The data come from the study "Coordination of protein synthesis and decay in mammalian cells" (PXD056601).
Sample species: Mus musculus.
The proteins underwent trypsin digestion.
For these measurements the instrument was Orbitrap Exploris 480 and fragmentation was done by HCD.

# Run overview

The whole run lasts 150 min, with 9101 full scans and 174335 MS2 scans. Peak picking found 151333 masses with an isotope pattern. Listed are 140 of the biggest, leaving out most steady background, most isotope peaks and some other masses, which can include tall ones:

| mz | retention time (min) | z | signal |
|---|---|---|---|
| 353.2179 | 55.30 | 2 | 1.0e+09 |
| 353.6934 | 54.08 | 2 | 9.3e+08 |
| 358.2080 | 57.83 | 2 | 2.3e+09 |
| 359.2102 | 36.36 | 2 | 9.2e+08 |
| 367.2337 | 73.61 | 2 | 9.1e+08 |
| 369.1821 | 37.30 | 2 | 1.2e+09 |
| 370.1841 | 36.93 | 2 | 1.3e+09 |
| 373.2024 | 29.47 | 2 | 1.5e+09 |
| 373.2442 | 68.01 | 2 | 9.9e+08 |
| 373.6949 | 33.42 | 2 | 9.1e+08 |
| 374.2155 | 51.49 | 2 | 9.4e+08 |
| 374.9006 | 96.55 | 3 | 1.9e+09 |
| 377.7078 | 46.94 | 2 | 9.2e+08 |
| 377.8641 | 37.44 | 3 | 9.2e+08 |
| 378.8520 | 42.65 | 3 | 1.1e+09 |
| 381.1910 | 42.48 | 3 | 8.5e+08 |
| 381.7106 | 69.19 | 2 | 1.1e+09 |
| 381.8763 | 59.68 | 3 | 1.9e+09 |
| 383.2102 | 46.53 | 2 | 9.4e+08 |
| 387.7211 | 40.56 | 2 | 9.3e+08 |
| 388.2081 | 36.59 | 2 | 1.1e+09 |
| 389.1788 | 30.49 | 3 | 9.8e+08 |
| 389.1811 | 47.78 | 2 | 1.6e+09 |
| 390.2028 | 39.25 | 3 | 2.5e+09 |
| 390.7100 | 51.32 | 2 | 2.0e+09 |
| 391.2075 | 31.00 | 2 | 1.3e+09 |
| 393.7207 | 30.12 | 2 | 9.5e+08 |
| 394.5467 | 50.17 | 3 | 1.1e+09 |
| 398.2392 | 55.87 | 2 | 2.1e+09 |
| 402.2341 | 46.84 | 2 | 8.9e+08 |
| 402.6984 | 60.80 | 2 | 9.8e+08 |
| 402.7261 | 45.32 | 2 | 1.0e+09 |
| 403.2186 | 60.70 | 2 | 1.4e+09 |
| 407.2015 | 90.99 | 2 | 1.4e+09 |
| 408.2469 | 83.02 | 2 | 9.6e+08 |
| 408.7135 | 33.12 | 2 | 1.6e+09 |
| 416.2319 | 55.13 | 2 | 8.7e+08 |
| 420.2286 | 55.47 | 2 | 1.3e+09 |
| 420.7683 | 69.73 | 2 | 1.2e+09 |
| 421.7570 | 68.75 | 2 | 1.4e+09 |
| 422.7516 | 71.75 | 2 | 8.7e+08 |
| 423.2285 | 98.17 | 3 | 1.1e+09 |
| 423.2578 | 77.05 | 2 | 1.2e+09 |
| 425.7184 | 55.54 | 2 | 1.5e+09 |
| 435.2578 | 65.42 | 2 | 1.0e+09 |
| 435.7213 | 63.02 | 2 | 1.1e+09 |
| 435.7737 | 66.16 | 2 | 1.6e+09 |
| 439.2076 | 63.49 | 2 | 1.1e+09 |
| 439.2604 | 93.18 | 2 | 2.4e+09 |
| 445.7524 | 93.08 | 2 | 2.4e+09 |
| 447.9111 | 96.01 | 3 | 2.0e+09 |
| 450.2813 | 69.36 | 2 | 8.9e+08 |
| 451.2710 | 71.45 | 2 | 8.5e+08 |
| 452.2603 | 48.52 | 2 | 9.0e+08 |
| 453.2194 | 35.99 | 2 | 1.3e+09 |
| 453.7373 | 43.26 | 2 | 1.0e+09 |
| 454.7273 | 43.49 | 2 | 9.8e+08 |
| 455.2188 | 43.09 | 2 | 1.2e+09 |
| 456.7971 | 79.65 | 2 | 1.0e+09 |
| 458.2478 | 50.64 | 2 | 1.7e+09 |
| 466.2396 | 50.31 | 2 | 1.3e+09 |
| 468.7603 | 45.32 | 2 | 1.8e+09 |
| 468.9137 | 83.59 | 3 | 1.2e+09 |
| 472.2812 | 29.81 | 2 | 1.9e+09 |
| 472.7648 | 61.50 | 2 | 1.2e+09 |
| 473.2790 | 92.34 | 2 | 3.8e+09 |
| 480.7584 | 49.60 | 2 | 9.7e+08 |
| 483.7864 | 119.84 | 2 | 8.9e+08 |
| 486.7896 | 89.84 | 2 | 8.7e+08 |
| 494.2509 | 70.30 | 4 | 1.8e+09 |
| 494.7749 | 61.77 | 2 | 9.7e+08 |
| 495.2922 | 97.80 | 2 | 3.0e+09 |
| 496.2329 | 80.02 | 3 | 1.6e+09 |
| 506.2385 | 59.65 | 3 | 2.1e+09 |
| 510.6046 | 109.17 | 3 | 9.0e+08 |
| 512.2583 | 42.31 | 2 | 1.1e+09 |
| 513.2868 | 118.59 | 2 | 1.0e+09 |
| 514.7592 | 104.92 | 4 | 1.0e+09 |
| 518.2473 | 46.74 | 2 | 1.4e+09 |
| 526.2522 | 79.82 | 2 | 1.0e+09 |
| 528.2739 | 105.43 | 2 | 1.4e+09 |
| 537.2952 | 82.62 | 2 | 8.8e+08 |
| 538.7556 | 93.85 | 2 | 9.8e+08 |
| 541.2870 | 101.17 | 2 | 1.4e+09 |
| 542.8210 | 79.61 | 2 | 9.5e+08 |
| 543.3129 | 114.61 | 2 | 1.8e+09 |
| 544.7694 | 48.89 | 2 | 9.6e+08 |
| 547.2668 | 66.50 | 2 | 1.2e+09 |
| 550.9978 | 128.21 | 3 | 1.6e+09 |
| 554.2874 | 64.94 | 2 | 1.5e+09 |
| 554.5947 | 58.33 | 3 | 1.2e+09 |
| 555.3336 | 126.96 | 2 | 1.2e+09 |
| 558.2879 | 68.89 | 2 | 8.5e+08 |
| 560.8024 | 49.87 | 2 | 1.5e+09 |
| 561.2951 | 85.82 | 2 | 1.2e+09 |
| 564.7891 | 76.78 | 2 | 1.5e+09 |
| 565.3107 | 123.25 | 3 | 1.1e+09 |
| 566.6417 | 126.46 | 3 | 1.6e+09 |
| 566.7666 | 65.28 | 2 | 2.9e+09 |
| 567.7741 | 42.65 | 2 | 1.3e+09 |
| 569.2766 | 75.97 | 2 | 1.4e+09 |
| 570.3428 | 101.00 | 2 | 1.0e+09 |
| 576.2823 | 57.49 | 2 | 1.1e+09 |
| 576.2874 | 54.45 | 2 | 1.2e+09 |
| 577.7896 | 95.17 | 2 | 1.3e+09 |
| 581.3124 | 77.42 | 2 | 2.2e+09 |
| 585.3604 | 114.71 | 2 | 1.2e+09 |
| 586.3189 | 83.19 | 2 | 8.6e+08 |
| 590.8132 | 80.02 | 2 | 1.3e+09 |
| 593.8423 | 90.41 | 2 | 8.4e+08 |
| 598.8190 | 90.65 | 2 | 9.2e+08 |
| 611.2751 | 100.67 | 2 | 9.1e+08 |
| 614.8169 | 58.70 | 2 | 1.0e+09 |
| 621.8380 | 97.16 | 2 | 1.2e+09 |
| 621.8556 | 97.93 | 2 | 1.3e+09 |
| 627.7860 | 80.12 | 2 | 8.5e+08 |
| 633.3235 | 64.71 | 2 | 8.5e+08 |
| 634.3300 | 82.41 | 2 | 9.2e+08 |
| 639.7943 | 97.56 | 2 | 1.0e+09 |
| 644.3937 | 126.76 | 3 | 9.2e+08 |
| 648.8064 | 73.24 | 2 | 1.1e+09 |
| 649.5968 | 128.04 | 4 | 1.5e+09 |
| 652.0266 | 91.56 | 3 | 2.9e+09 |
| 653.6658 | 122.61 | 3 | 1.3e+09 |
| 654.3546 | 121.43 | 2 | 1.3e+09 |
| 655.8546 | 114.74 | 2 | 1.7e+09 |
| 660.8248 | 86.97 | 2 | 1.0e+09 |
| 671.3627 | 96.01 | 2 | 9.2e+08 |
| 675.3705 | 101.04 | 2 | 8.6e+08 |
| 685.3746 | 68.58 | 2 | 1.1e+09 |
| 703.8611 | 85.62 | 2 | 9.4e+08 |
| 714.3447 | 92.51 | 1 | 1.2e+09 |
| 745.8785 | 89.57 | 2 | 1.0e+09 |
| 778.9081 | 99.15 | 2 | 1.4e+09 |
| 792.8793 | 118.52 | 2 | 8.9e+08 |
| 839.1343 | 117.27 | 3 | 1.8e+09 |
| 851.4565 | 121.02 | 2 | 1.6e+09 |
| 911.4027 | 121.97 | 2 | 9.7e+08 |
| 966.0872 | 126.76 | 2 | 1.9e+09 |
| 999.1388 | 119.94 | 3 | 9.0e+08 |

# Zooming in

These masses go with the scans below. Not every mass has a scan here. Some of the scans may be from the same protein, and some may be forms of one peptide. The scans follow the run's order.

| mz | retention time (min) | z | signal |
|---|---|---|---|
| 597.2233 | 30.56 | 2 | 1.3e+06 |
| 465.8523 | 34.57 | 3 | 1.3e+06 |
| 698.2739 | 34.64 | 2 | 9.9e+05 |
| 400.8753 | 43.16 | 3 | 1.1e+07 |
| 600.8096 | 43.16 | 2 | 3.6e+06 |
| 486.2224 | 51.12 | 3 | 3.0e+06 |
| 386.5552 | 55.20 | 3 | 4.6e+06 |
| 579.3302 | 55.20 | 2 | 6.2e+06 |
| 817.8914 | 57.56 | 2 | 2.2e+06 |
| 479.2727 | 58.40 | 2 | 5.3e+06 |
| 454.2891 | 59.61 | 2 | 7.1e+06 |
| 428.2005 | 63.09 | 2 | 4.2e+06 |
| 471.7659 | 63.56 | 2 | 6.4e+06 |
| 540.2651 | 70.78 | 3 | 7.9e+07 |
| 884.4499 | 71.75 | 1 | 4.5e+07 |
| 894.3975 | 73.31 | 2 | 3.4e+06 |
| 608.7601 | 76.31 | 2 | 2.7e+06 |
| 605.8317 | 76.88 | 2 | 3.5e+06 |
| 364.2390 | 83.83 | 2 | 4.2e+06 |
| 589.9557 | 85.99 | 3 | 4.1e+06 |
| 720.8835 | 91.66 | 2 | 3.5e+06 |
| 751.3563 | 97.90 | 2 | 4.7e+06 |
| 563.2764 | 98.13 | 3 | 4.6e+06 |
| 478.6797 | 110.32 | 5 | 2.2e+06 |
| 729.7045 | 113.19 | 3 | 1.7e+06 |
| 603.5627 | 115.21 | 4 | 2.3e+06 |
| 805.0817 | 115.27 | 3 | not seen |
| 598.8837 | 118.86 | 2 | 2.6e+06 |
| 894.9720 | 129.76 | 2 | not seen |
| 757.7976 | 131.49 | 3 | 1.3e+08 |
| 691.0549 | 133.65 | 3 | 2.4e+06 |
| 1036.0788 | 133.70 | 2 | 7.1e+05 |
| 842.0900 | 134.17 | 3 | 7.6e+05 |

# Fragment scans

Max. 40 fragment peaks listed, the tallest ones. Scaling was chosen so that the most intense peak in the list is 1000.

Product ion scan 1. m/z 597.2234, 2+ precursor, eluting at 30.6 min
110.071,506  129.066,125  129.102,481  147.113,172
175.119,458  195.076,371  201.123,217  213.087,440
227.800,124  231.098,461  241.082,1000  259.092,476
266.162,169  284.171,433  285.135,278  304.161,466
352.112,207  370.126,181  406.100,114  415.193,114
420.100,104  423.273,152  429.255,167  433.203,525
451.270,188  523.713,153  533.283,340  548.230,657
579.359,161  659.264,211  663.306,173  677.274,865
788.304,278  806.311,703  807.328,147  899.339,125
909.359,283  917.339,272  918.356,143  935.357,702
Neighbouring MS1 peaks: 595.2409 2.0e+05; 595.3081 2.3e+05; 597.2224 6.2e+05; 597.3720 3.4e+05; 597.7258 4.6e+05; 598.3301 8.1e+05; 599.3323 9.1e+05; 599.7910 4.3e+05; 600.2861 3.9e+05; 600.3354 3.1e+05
Sequence: EEEEEDEER - 0.99
Peak annotations: 175.119: y1; 231.098: a2; 241.082: b2-H2O; 259.092: b2; 304.161: y2; 370.126: b3-H2O; 415.193: y3-H2O; 433.203: y3; 548.230: y4; 659.264: y5-H2O; 677.274: y5; 788.304: y6-H2O; 806.311: y6; 917.339: y7-H2O; 935.357: y7

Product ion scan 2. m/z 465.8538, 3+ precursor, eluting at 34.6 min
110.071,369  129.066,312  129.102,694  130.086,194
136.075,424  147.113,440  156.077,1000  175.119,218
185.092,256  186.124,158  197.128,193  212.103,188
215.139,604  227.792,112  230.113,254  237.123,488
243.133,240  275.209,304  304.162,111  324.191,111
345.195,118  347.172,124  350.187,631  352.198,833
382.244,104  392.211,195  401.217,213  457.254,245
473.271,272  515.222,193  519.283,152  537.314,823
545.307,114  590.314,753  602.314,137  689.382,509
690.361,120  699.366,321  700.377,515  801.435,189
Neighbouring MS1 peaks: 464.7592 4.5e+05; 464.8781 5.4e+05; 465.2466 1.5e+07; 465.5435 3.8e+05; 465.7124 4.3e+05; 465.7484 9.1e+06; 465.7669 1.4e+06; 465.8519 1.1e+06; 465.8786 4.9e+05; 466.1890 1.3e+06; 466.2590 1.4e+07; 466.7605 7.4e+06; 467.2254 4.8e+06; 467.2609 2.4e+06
Sequence: DRENMDTDDER - 0.90
Peak annotations: 175.119: y1; 304.162: y2; 515.222: b4

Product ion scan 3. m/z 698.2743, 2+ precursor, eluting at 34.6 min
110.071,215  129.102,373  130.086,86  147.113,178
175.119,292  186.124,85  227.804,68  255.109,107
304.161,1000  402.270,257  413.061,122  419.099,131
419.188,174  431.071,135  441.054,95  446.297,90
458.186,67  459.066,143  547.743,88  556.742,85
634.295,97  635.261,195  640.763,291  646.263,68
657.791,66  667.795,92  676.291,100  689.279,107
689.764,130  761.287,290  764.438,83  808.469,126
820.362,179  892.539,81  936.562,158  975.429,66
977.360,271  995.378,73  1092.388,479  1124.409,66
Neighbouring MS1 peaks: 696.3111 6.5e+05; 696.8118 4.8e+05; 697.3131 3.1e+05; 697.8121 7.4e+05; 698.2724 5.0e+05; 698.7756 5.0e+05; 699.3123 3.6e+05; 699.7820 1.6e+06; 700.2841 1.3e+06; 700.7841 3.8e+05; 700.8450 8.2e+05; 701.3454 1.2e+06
Sequence: DRENMDTDDER - 0.99
Peak annotations: 175.119: y1; 255.109: b2-NH3; 304.161: y2; 419.188: y3; 635.261: y5; 640.763: y10 2+; 646.263: b5; 689.764: precursor-NH3 2+; 761.287: b6; 977.360: b8; 995.378: y8; 1092.388: b9; 1124.409: y9

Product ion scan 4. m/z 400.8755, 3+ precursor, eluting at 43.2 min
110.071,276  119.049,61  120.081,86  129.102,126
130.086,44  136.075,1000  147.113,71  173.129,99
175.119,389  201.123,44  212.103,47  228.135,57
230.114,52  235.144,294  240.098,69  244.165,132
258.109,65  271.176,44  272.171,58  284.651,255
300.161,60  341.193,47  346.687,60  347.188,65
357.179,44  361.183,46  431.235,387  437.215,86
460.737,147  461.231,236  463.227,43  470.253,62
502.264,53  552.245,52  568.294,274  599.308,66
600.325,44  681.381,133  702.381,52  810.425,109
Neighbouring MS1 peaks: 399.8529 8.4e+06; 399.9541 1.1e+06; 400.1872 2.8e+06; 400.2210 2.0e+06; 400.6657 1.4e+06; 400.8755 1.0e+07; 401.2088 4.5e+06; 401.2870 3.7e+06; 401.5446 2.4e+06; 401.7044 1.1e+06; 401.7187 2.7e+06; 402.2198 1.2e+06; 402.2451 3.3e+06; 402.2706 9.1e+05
Sequence: YVQELHGAQR - 0.99
Peak annotations: 110.071: Imm-H; 136.075: Imm-Y; 175.119: y1; 228.135: internal-VQ; 230.114: internal-QE-CO; 235.144: a2; 240.098: internal-QE-H2O; 258.109: internal-QE; 284.651: y5 2+; 341.193: y6 2+; 357.179: internal-VQE; 431.235: y4; 437.215: internal-ELHG; 460.737: y8-H2O 2+; 461.231: y8-NH3 2+; 568.294: y5; 681.381: y6; 810.425: y7

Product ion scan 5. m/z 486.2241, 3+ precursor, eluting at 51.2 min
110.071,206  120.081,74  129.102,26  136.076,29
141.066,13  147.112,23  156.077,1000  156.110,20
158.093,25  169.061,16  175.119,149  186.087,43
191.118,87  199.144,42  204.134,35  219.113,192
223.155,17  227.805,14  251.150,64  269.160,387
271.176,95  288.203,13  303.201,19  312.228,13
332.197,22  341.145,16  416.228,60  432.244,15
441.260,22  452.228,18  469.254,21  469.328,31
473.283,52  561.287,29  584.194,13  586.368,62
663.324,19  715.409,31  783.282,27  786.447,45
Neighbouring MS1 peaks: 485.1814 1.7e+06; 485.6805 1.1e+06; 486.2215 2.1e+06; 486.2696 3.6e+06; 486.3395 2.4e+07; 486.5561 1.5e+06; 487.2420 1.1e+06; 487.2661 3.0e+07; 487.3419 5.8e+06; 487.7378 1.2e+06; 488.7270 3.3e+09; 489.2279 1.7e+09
Sequence: AQHSEDDLEEVGK - 0.90
Peak annotations: 110.071: Imm-H; 129.102: y1-H2O; 147.112: y1; 204.134: y2; 303.201: y3; 432.244: y4; 561.287: y5; 783.282: b7
Probably mixed in: ANAEIAQVR, 2+, precursor 486.27. Ions: 175.119: y1; 186.087: b2; 473.283: y4; 586.368: y5; 715.409: y6; 786.447: y7

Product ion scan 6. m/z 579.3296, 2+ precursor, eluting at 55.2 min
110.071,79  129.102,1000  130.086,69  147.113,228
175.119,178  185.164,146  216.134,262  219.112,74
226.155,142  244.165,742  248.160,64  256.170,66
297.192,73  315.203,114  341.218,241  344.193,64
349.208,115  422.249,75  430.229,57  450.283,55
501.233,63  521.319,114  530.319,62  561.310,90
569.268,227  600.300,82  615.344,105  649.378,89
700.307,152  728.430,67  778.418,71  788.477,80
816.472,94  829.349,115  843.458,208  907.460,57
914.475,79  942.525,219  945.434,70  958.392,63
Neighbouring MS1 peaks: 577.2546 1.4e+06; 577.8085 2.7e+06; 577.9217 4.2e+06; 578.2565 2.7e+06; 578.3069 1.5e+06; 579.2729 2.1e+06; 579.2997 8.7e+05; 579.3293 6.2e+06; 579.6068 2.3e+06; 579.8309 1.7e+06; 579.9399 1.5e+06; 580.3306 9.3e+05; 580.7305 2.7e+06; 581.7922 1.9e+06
Sequence: SKVDISQGVPK - 0.99
Peak annotations: 129.102: y1-H2O; 130.086: y1-NH3; 147.113: y1; 216.134: b2; 226.155: y2-H2O; 244.165: y2; 297.192: b3-H2O; 315.203: b3; 430.229: b4; 615.344: y6; 728.430: y7; 843.458: y8; 942.525: y9
Probably mixed in: RPAEDMEEEQAFKR, 3+, precursor 579.27. Ions: 175.119: y1; 450.283: y3; 521.319: y4; 569.268: b5; 649.378: y5; 700.307: b6; 778.418: y6; 829.349: b7; 907.460: y7; 958.392: b8

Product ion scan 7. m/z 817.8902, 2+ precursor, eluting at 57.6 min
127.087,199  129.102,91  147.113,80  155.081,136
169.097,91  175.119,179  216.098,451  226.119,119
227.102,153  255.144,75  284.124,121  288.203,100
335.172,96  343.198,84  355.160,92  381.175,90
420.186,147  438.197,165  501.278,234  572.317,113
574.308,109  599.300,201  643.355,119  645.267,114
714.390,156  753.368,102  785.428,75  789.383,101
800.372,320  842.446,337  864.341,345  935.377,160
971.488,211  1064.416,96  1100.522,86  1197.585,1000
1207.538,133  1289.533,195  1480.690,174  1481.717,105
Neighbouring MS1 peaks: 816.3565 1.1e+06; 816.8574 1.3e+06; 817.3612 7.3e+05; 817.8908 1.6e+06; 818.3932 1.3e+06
Sequence: GPGPEPEEGAAAAPASAR - 0.99
Peak annotations: 127.087: a2; 155.081: b2; 169.097: internal-AP; 175.119: y1; 227.102: internal-PE; 284.124: internal-GPE; 381.175: internal-PGPE; 420.186: b5-H2O; 438.197: b5; 501.278: y5; 572.317: y6; 599.300: y13 2+; 643.355: y7; 714.390: y8; 785.428: y9; 789.383: y17 2+; 842.446: y10; 971.488: y11; 1100.522: y12; 1197.585: y13; 1480.690: y16
Probably mixed in: SQMPQEAPDDSGDMK, 2+, precursor 818.33. Ions: 147.113: y1; 216.098: b2; 864.341: y8; 935.377: y9; 1064.416: y10; 1289.533: y12

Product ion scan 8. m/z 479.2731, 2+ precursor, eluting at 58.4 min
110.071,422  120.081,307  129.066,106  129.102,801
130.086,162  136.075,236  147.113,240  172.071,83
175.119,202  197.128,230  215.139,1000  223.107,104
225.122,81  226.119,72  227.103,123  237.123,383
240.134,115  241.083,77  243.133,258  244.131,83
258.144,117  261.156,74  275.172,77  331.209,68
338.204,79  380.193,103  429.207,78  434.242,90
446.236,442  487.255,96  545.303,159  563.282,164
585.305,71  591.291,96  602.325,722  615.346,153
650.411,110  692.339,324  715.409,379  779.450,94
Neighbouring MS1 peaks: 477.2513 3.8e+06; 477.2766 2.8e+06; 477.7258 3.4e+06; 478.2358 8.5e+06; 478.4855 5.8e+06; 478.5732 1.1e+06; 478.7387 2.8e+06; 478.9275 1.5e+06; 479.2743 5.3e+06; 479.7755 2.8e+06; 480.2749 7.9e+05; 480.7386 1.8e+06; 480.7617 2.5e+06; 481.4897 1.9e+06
Sequence: EIIGVGNQK - 0.99
Peak annotations: 129.102: y1-H2O; 130.086: y1-NH3; 147.113: y1; 172.071: internal-GN; 215.139: a2; 225.122: b2-H2O; 243.133: b2; 258.144: y2-NH3; 275.172: y2; 338.204: b3-H2O; 429.207: y4-NH3; 446.236: y4; 545.303: y5; 585.305: y6-NH3; 602.325: y6; 715.409: y7

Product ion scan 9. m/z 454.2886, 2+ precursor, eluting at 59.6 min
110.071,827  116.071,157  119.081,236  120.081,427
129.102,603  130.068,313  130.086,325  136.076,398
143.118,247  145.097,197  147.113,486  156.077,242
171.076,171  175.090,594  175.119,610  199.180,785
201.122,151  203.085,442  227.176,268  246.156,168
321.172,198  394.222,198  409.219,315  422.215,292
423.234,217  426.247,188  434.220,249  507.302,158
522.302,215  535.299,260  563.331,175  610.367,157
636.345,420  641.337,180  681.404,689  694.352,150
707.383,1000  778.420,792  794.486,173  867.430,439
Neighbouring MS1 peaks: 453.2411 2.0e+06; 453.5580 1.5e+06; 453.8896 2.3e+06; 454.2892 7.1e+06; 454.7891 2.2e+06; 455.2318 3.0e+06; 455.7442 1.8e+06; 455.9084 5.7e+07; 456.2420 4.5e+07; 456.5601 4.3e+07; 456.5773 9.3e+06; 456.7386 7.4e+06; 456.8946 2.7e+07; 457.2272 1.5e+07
Sequence: LLAVNHLK - 0.99
Peak annotations: 110.071: Imm-H; 129.102: y1-H2O; 130.086: y1-NH3; 147.113: y1; 199.180: a2; 227.176: b2; 422.215: internal-AVNH; 610.367: y5; 681.404: y6; 794.486: y7

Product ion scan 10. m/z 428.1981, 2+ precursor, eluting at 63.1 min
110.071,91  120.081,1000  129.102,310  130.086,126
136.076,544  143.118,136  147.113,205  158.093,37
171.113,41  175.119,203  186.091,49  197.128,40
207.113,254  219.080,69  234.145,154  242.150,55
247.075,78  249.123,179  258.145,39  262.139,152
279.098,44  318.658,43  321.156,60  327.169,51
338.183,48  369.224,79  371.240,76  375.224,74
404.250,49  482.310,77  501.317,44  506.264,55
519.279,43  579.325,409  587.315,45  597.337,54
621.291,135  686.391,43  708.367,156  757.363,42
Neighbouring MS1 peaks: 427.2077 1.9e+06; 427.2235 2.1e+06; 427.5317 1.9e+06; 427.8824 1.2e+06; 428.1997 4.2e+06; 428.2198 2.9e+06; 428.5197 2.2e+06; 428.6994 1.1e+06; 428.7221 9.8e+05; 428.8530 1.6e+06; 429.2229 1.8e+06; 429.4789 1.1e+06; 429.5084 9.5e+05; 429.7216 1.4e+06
Sequence: AYDMLDK - 0.99
Peak annotations: 129.102: y1-H2O; 130.086: y1-NH3; 136.076: Imm-Y; 147.113: y1; 207.113: a2; 262.139: y2; 375.224: y3; 506.264: y4; 621.291: y5

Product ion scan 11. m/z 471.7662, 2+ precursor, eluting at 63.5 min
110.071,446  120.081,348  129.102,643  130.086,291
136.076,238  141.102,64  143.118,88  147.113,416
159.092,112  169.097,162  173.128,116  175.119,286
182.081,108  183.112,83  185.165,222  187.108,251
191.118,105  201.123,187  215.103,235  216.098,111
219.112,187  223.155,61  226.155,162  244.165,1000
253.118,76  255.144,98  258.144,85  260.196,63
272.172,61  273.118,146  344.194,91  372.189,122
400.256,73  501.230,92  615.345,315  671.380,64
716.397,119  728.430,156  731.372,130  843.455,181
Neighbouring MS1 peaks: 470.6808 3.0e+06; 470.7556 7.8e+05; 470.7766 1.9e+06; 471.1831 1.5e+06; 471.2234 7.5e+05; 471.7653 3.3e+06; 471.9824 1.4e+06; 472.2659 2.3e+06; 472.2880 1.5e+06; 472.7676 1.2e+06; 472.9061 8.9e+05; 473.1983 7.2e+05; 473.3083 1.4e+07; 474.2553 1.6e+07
Against scan 6, this peptide measures about 215.13 Da lighter. Shared peaks include scan 6's y1, y2, y6, y7 and y8. Moved by the same mass: that scan's b4 to 215.103 (b2 here).
Sequence: VDISQGVPK - 0.99
Peak annotations: 129.102: y1-H2O; 130.086: y1-NH3; 147.113: y1; 187.108: a2; 215.103: b2; 226.155: y2-H2O; 244.165: y2; 273.118: internal-SQG; 372.189: internal-SQGV; 400.256: y4; 615.345: y6; 728.430: y7; 843.455: y8

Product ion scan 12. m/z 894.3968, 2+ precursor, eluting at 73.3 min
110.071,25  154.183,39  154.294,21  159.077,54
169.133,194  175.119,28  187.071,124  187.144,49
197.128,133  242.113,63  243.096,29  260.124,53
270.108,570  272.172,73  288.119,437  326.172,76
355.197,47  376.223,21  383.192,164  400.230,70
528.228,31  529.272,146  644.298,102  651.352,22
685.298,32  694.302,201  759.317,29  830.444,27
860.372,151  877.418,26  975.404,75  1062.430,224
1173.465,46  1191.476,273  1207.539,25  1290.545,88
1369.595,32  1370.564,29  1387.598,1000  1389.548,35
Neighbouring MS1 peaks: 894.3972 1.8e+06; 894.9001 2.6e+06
Sequence: DATIPVESDTDDEGAPR - 0.99
Peak annotations: 159.077: a2; 169.133: internal-PV-CO; 175.119: y1; 187.071: b2; 197.128: internal-PV; 260.124: a3; 270.108: b3-H2O; 272.172: y2; 288.119: b3; 326.172: internal-PVE; 383.192: b4-H2O; 400.230: y4; 528.228: internal-PVESD; 529.272: y5; 644.298: y6; 685.298: y13-H2O 2+; 694.302: y13 2+; 860.372: y8; 975.404: y9; 1062.430: y10; 1173.465: y11-H2O; 1191.476: y11; 1290.545: y12; 1369.595: y13-H2O; 1370.564: b13-H2O; 1387.598: y13

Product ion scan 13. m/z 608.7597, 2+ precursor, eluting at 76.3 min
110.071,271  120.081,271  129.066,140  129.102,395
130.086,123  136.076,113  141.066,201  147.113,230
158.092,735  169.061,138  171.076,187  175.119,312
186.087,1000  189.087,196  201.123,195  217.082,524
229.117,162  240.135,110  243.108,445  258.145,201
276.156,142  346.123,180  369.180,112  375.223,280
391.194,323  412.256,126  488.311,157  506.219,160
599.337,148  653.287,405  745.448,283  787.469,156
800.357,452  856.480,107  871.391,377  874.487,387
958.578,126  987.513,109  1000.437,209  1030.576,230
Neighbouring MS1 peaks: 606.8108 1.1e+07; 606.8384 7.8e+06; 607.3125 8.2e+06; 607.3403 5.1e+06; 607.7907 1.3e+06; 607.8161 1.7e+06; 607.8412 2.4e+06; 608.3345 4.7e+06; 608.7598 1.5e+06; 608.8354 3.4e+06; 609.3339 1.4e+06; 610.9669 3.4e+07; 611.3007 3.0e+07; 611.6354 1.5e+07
Sequence: TDEAFFDSER - 0.99
Peak annotations: 120.081: Imm-F; 158.092: y1-NH3; 175.119: y1; 189.087: a2; 217.082: b2; 346.123: b3; 391.194: y3; 506.219: y4; 653.287: y5; 800.357: y6; 871.391: y7; 1000.437: y8

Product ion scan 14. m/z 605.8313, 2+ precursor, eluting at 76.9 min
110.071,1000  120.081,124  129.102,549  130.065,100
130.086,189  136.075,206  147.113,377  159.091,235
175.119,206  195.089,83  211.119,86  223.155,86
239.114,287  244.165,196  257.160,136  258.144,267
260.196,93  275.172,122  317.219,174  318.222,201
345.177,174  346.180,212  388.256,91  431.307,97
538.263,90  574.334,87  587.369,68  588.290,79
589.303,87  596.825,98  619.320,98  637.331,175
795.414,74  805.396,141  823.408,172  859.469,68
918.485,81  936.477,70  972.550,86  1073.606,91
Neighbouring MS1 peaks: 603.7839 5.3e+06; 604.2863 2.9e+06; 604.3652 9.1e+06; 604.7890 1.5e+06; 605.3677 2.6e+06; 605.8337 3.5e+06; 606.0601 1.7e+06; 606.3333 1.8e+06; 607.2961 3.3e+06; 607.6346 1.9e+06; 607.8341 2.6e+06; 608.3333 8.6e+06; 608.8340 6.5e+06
Sequence: HTLGEVWIQK - 0.99
Peak annotations: 110.071: Imm-H; 129.102: y1-H2O; 130.086: y1-NH3; 147.113: y1; 159.091: Imm-W; 211.119: a2; 239.114: b2; 257.160: y2-H2O; 258.144: y2-NH3; 275.172: y2; 388.256: y3; 538.263: b5; 574.334: y4; 596.825: precursor-H2O 2+; 619.320: b6-H2O; 637.331: b6; 795.414: a7; 805.396: b7-H2O; 823.408: b7; 859.469: y7; 918.485: b8-H2O; 972.550: y8; 1073.606: y9

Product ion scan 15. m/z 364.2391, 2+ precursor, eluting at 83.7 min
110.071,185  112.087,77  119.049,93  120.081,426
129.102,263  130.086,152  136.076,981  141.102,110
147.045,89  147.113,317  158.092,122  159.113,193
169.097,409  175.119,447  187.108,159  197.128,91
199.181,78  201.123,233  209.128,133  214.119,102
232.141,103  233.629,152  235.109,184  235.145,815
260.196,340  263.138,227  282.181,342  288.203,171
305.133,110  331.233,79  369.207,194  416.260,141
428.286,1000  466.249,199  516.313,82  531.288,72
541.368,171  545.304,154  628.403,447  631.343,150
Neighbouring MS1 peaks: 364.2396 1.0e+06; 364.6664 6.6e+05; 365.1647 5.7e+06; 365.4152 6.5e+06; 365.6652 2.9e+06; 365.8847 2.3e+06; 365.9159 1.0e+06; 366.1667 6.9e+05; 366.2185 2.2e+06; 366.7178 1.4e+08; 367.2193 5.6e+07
Sequence: VSLPLAK - 0.99
Peak annotations: 129.102: y1-H2O; 130.086: y1-NH3; 147.113: y1; 159.113: a2; 169.097: b2-H2O; 187.108: b2; 201.123: y2-NH3; 282.181: b3-H2O; 331.233: y3; 428.286: y4; 541.368: y5; 628.403: y6

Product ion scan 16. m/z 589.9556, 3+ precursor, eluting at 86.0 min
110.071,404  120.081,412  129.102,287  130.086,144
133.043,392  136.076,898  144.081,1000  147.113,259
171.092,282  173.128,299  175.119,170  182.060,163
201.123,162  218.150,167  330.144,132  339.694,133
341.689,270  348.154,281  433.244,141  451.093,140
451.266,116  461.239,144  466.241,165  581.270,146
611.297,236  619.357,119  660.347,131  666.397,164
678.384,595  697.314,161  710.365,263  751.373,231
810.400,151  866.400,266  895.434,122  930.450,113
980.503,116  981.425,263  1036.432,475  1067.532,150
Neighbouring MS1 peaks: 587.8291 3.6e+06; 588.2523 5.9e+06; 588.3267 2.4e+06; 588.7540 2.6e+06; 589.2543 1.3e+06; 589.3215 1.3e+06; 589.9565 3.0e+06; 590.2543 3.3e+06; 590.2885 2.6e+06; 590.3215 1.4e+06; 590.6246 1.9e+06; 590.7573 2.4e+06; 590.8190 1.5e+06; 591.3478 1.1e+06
Sequence: SLLHC(+57.02)VYGC(+57.02)PSYIAK - 0.99
Peak annotations: 110.071: Imm-H; 129.102: y1-H2O; 130.086: y1-NH3; 133.043: Imm-C(cam); 136.076: Imm-Y; 147.113: y1; 173.128: a2; 201.123: b2; 218.150: y2; 330.144: internal-PSY-H2O; 339.694: y6 2+; 348.154: internal-PSY; 451.266: b4; 461.239: internal-PSYI; 611.297: b5; 678.384: y6; 710.365: b6; 895.434: y8; 930.450: b8

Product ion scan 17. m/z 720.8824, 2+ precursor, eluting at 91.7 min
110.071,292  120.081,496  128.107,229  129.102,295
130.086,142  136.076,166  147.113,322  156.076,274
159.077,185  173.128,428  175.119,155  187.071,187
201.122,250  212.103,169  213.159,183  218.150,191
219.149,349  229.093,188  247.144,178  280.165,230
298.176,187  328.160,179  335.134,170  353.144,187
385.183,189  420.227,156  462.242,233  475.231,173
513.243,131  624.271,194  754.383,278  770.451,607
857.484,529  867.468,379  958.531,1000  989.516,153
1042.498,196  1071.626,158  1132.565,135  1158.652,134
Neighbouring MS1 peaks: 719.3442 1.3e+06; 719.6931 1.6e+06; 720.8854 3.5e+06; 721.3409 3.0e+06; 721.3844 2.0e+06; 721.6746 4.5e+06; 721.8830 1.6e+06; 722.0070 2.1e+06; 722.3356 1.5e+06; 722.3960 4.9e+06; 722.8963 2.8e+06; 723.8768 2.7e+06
Sequence: VFNNVLLQQTQH - 0.99
Peak annotations: 110.071: Imm-H; 120.081: Imm-F; 156.076: y1; 219.149: a2; 247.144: b2; 328.160: internal-NNV; 385.183: y3; 475.231: b4; 513.243: y4; 624.271: y5-NH3; 754.383: y6; 867.468: y7

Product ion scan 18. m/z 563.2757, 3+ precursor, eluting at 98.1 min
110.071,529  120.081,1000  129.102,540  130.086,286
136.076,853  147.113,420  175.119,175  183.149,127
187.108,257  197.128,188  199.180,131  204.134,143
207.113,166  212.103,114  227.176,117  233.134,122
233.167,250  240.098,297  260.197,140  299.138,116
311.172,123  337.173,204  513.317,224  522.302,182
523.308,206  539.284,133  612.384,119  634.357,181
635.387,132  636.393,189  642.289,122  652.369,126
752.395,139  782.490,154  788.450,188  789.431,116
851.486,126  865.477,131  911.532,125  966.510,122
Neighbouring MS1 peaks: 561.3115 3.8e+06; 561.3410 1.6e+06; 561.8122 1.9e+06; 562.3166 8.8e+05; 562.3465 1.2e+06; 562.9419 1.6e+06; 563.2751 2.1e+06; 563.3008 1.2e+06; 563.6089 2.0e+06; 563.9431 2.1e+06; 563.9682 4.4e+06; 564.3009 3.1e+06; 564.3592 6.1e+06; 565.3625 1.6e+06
Sequence: QLYYAMEHLGTSFK - 0.90
Peak annotations: 110.071: Imm-H; 120.081: Imm-F; 129.102: y1-H2O; 130.086: y1-NH3; 136.076: Imm-Y; 147.113: y1; 539.284: y5; 634.357: y6-H2O; 652.369: y6; 789.431: y7

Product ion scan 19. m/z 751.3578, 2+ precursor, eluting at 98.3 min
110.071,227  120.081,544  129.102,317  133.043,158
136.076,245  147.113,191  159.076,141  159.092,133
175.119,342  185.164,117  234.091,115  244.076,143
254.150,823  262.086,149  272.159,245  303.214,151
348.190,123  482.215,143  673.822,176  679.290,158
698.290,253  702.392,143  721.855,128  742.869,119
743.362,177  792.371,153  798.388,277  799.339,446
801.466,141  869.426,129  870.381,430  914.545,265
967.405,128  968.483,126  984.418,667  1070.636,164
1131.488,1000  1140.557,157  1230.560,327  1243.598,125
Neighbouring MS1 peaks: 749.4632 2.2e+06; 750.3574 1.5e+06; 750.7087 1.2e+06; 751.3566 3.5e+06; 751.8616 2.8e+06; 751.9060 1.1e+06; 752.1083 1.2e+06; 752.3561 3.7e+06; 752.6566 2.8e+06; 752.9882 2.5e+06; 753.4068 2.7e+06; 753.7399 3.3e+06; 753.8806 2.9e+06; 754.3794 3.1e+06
Sequence: GTIVFNATSEFC(+57.02)R - 0.99
Peak annotations: 120.081: Imm-F; 133.043: Imm-C(cam); 159.076: b2; 175.119: y1; 254.150: b3-H2O; 272.159: b3; 482.215: y3; 698.290: y5; 799.339: y6; 870.381: y7; 967.405: y8-NH3; 984.418: y8; 1131.488: y9; 1230.560: y10

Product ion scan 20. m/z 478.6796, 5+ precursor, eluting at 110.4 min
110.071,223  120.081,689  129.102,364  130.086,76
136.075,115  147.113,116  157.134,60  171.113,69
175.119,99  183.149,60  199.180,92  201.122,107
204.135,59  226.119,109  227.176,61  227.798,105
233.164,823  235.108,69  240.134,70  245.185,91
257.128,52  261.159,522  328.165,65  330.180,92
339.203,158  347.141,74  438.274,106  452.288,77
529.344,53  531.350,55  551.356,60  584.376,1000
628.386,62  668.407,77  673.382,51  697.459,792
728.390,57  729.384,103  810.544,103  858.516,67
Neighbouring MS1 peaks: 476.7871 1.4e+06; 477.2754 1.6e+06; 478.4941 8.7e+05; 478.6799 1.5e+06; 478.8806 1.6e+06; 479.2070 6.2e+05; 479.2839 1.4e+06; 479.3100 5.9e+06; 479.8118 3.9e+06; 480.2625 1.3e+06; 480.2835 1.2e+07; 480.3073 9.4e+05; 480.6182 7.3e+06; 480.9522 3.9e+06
Sequence: VEKEPTAVLKDEAVVLHLTLGK - 0.60
Peak annotations: 110.071: Imm-H; 129.102: y1-H2O; 130.086: y1-NH3; 147.113: y1; 201.122: a2; 204.135: y2; 339.203: b3-H2O; 531.350: y5; 668.407: y6

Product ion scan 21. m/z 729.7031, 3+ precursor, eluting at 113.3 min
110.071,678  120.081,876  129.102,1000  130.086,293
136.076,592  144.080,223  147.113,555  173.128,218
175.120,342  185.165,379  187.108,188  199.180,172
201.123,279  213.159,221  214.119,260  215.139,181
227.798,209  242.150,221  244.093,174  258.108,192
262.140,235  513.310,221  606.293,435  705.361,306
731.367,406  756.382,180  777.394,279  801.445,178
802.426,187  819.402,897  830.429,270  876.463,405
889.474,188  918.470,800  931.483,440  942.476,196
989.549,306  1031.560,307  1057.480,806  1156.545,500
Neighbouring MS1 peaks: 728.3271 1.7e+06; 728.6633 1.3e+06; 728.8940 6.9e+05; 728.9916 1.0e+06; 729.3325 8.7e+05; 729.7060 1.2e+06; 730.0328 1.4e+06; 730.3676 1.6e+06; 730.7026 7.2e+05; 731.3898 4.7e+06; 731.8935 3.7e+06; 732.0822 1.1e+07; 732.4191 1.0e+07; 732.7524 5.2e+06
Sequence: DKGVLQDGEDVLVNVNMVDK - 0.99
Peak annotations: 129.102: y1-H2O; 130.086: y1-NH3; 147.113: y1; 262.140: y2; 513.310: b5; 606.293: y5; 705.361: y6; 756.382: b7; 819.402: y7; 918.470: y8; 1031.560: y9; 1057.480: b10; 1156.545: b11

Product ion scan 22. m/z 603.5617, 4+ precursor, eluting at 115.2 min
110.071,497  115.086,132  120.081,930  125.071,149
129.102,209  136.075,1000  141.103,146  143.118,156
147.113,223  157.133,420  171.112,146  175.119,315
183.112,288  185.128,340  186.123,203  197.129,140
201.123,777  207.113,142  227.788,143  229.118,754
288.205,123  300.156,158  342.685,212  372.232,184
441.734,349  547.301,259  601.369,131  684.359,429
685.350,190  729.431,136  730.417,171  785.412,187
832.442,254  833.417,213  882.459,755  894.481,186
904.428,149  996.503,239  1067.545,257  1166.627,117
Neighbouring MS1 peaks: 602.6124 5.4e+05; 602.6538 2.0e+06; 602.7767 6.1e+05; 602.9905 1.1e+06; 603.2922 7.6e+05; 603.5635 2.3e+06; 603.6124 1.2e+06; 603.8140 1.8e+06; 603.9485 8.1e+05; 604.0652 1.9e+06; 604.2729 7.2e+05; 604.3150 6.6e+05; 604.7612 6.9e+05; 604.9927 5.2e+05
Sequence: LDLAASAAHTFFVANPTHLQMR - 0.90
Peak annotations: 110.071: Imm-H; 120.081: Imm-F; 143.118: internal-VA-CO; 157.133: internal-LA-CO; 171.112: internal-VA; 175.119: y1; 185.128: internal-LA; 201.123: a2; 229.118: b2; 300.156: internal-DLA; 342.685: y5 2+; 441.734: y7 2+; 547.301: y4; 684.359: y5; 785.412: y6; 882.459: y7; 996.503: y8; 1067.545: y9

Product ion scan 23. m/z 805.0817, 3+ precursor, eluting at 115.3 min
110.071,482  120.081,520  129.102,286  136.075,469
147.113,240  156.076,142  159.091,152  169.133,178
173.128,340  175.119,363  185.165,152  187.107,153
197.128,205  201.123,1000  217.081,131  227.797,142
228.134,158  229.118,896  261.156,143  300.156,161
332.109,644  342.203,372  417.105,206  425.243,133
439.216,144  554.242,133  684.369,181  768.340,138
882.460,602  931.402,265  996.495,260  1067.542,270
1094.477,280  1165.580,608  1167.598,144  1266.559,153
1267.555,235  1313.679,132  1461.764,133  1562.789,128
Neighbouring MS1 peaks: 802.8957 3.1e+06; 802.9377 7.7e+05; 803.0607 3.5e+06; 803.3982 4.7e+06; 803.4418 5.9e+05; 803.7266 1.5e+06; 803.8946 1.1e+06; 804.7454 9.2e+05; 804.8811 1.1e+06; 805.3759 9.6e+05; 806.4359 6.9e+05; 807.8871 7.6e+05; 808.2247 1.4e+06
Sequence: LDLAASAAHTFFVANPTHLQMR selected as M+2 - 0.90
Peak annotations: 110.071: Imm-H; 120.081: Imm-F; 175.119: y1; 201.123: a2; 229.118: b2; 300.156: internal-DLA; 342.203: b3; 882.460: y7; 996.495: y8; 1067.542: y9; 1313.679: y11

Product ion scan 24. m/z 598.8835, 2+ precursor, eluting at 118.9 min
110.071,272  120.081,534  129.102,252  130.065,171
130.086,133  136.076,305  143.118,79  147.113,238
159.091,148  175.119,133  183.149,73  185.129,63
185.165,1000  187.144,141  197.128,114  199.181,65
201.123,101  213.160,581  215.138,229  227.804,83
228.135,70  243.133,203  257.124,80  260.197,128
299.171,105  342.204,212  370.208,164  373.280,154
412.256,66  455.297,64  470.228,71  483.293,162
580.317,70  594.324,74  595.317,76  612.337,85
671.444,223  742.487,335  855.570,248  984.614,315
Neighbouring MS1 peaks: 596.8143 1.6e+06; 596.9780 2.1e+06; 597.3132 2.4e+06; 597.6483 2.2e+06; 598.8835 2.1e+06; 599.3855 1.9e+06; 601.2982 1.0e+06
Sequence: VLELAANILIK - 0.99
Peak annotations: 129.102: y1-H2O; 130.086: y1-NH3; 147.113: y1; 185.129: internal-LA; 185.165: a2; 213.160: b2; 215.138: internal-LE-CO; 228.135: internal-NI; 243.133: internal-LE; 257.124: internal-AAN; 260.197: y2; 299.171: internal-ANI; 342.204: b3; 370.208: internal-LAAN; 373.280: y3; 412.256: internal-ANIL; 671.444: y6; 742.487: y7; 855.570: y8; 984.614: y9

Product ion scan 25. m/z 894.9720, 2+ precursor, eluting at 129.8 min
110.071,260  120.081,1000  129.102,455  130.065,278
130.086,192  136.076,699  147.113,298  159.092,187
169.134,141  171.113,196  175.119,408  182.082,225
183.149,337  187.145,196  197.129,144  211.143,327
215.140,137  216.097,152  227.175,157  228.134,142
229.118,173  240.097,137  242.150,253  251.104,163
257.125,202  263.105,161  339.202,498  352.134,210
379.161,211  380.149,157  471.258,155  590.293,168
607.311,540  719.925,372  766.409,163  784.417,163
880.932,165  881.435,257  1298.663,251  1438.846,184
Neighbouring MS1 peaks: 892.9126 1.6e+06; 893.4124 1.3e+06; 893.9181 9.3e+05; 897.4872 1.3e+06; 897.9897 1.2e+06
Sequence: TIQQLEAVLGEPLQSY - 0.90
Peak annotations: 136.076: Imm-Y; 182.082: y1; 187.145: a2; 197.129: b2-H2O; 215.140: b2; 251.104: y2-H2O; 339.202: internal-PLQ; 379.161: y3-H2O; 380.149: y3-NH3; 471.258: b4; 607.311: y5; 766.409: b7-H2O; 784.417: b7

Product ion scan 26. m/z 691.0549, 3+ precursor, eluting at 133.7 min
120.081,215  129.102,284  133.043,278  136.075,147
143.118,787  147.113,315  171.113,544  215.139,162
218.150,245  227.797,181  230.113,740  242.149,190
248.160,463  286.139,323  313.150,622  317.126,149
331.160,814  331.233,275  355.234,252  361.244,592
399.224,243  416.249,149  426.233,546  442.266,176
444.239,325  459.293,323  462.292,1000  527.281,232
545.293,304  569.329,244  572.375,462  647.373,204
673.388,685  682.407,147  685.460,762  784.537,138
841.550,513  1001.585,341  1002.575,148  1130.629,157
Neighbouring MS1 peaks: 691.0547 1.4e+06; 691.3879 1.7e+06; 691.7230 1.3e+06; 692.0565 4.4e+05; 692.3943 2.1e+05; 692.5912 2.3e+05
Sequence: AVLDGLLTSAEC(+57.02)GVLLQLAK - 0.99
Peak annotations: 129.102: y1-H2O; 133.043: Imm-C(cam); 143.118: a2; 147.113: y1; 171.113: b2; 218.150: y2; 286.139: internal-LDG; 317.126: internal-C(+57.02)GV; 331.233: y3; 355.234: internal-LLQ; 399.224: b4; 442.266: y4-NH3; 459.293: y4; 569.329: b6; 572.375: y5; 682.407: b7; 685.460: y6; 841.550: y8; 1001.585: y9; 1130.629: y10

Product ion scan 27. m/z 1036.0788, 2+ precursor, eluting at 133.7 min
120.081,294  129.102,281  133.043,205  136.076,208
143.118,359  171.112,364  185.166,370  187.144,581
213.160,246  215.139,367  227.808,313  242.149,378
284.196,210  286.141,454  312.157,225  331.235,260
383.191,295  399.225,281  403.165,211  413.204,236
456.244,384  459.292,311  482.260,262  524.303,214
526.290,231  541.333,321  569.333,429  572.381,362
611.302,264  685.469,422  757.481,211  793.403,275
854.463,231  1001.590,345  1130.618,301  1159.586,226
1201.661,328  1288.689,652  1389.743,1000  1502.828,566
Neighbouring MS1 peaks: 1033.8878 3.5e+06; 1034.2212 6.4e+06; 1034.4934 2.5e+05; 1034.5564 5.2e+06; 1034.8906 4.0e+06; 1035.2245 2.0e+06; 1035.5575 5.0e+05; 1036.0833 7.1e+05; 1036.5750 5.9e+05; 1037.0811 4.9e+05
The same neutral mass as scan 26, at another charge and at about the same time. The peaks in common include that scan's b4, b6, y3, y4, y5, y6, y9 and y10.
Sequence: AVLDGLLTSAEC(+57.02)GVLLQLAK - 0.99
Peak annotations: 129.102: y1-H2O; 133.043: Imm-C(cam); 143.118: a2; 171.112: b2; 185.166: internal-VL-CO; 187.144: internal-LT-CO; 213.160: internal-VL; 215.139: internal-LT; 242.149: internal-LQ; 284.196: b3; 286.141: internal-LDG; 331.235: y3; 399.225: b4; 456.244: b5; 459.292: y4; 541.333: a6; 569.333: b6; 572.381: y5; 685.469: y6; 1001.590: y9; 1130.618: y10; 1201.661: y11; 1288.689: y12; 1389.743: y13; 1502.828: y14

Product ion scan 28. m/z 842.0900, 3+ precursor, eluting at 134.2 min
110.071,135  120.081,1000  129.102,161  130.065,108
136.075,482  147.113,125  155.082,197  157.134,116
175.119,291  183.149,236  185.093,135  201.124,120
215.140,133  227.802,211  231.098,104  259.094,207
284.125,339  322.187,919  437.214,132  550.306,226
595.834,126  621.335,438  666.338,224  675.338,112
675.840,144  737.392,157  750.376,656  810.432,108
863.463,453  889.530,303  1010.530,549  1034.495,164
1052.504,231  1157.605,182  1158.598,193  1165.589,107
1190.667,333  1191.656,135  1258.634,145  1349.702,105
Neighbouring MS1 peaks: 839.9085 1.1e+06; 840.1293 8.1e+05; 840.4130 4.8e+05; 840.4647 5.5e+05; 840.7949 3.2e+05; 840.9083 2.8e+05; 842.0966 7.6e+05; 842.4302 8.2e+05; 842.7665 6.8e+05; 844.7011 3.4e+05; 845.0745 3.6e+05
Sequence: EELLSHQSQLTTFFLEALDFR - 0.90
Peak annotations: 110.071: Imm-H; 120.081: Imm-F; 175.119: y1; 201.124: internal-LS; 215.140: internal-LT; 231.098: a2; 259.094: b2; 322.187: y2; 437.214: y3; 550.306: y4; 621.335: y5; 675.338: b12-H2O 2+; 675.840: b12-NH3 2+; 750.376: y6; 863.463: y7; 1010.530: y8; 1034.495: b9-H2O; 1052.504: b9; 1157.605: y9; 1158.598: y9 13C; 1165.589: b10; 1258.634: y10

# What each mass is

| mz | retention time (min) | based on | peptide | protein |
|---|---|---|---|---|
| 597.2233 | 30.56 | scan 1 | EEEEEDEER | Pole3 |
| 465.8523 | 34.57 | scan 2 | DRENMDTDDER | Nmd3 |
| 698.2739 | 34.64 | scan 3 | DRENMDTDDER | Nmd3 |
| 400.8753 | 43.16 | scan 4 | YVQELHGAQR | Heatr1 |
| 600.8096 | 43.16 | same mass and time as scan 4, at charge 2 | YVQELHGAQR | Heatr1 |
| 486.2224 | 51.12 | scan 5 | AQHSEDDLEEVGK | Heatr1 |
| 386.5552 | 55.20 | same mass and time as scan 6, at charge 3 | SKVDISQGVPK | Nmd3 |
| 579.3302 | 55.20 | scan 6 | SKVDISQGVPK | Nmd3 |
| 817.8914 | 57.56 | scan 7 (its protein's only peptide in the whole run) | GPGPEPEEGAAAAPASAR | Mapkapk2 (rests on one peptide) |
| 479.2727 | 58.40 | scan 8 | EIIGVGNQK | Heatr1 |
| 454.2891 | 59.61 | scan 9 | LLAVNHLK | Heatr1 |
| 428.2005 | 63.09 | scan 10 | AYDMLDK | Heatr1 |
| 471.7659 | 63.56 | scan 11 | VDISQGVPK | Nmd3 |
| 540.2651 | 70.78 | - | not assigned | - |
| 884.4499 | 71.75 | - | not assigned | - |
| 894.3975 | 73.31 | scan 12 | DATIPVESDTDDEGAPR | Nmd3 |
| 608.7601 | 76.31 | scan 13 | TDEAFFDSER | Heatr1 |
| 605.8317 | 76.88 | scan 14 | HTLGEVWIQK | Nmd3 |
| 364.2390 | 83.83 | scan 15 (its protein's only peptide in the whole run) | VSLPLAK | Pex3 (or a close relative) (rests on one peptide) |
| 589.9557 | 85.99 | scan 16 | SLLHC(+57.02)VYGC(+57.02)PSYIAK | Heatr1 |
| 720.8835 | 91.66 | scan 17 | VFNNVLLQQTQH | Nckap1 |
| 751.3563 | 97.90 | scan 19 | GTIVFNATSEFC(+57.02)R | Sart1 |
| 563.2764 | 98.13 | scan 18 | QLYYAMEHLGTSFK | P3h3 |
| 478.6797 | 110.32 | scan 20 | VEKEPTAVLKDEAVVLHLTLGK (uncertain) | Heatr1, if the peptide is right |
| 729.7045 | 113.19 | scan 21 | DKGVLQDGEDVLVNVNMVDK | Sart1 |
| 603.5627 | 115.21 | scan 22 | LDLAASAAHTFFVANPTHLQMR | P3h3 |
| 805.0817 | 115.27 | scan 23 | LDLAASAAHTFFVANPTHLQMR selected as M+2 | P3h3 |
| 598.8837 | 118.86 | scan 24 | VLELAANILIK | Heatr1 |
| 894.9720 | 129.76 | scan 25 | TIQQLEAVLGEPLQSY | Heatr1 |
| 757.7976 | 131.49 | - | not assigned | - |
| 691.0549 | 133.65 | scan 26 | AVLDGLLTSAEC(+57.02)GVLLQLAK | P3h3 |
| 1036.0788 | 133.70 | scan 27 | AVLDGLLTSAEC(+57.02)GVLLQLAK | P3h3 |
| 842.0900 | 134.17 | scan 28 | EELLSHQSQLTTFFLEALDFR | Heatr1 |

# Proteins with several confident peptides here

- Scans 2, 3, 6, 11, 12 and 14: 5 peptides of 60S ribosomal export protein NMD3 (Nmd3, Q99L48). These scans cover residues 38-48, 340-349, 427-437 and 461-477 of its 503 residues.
- Scans 4, 5, 8, 9, 10, 13, 16, 24, 25 and 28: 10 peptides of HEAT repeat-containing protein 1 (Heatr1, G3X9B1). These scans cover residues 496-503, 575-585, 655-663, 771-780, 1002-1016, 1583-1589, 1857-1890, 1973-1982 and 2127-2142 of its 2143 residues. Scan 20 may belong here too.
- Scans 18, 22, 23, 26 and 27: 3 peptides of Prolyl 3-hydroxylase 3 (P3h3, Q8CG70). These scans cover residues 168-189, 385-398 and 463-482 of its 732 residues.
- Scans 19 and 21: 2 peptides of U4/U6.U5 tri-snRNP-associated protein 1 (Sart1, Q9Z315). These scans cover residues 278-297 and 555-567 of its 806 residues.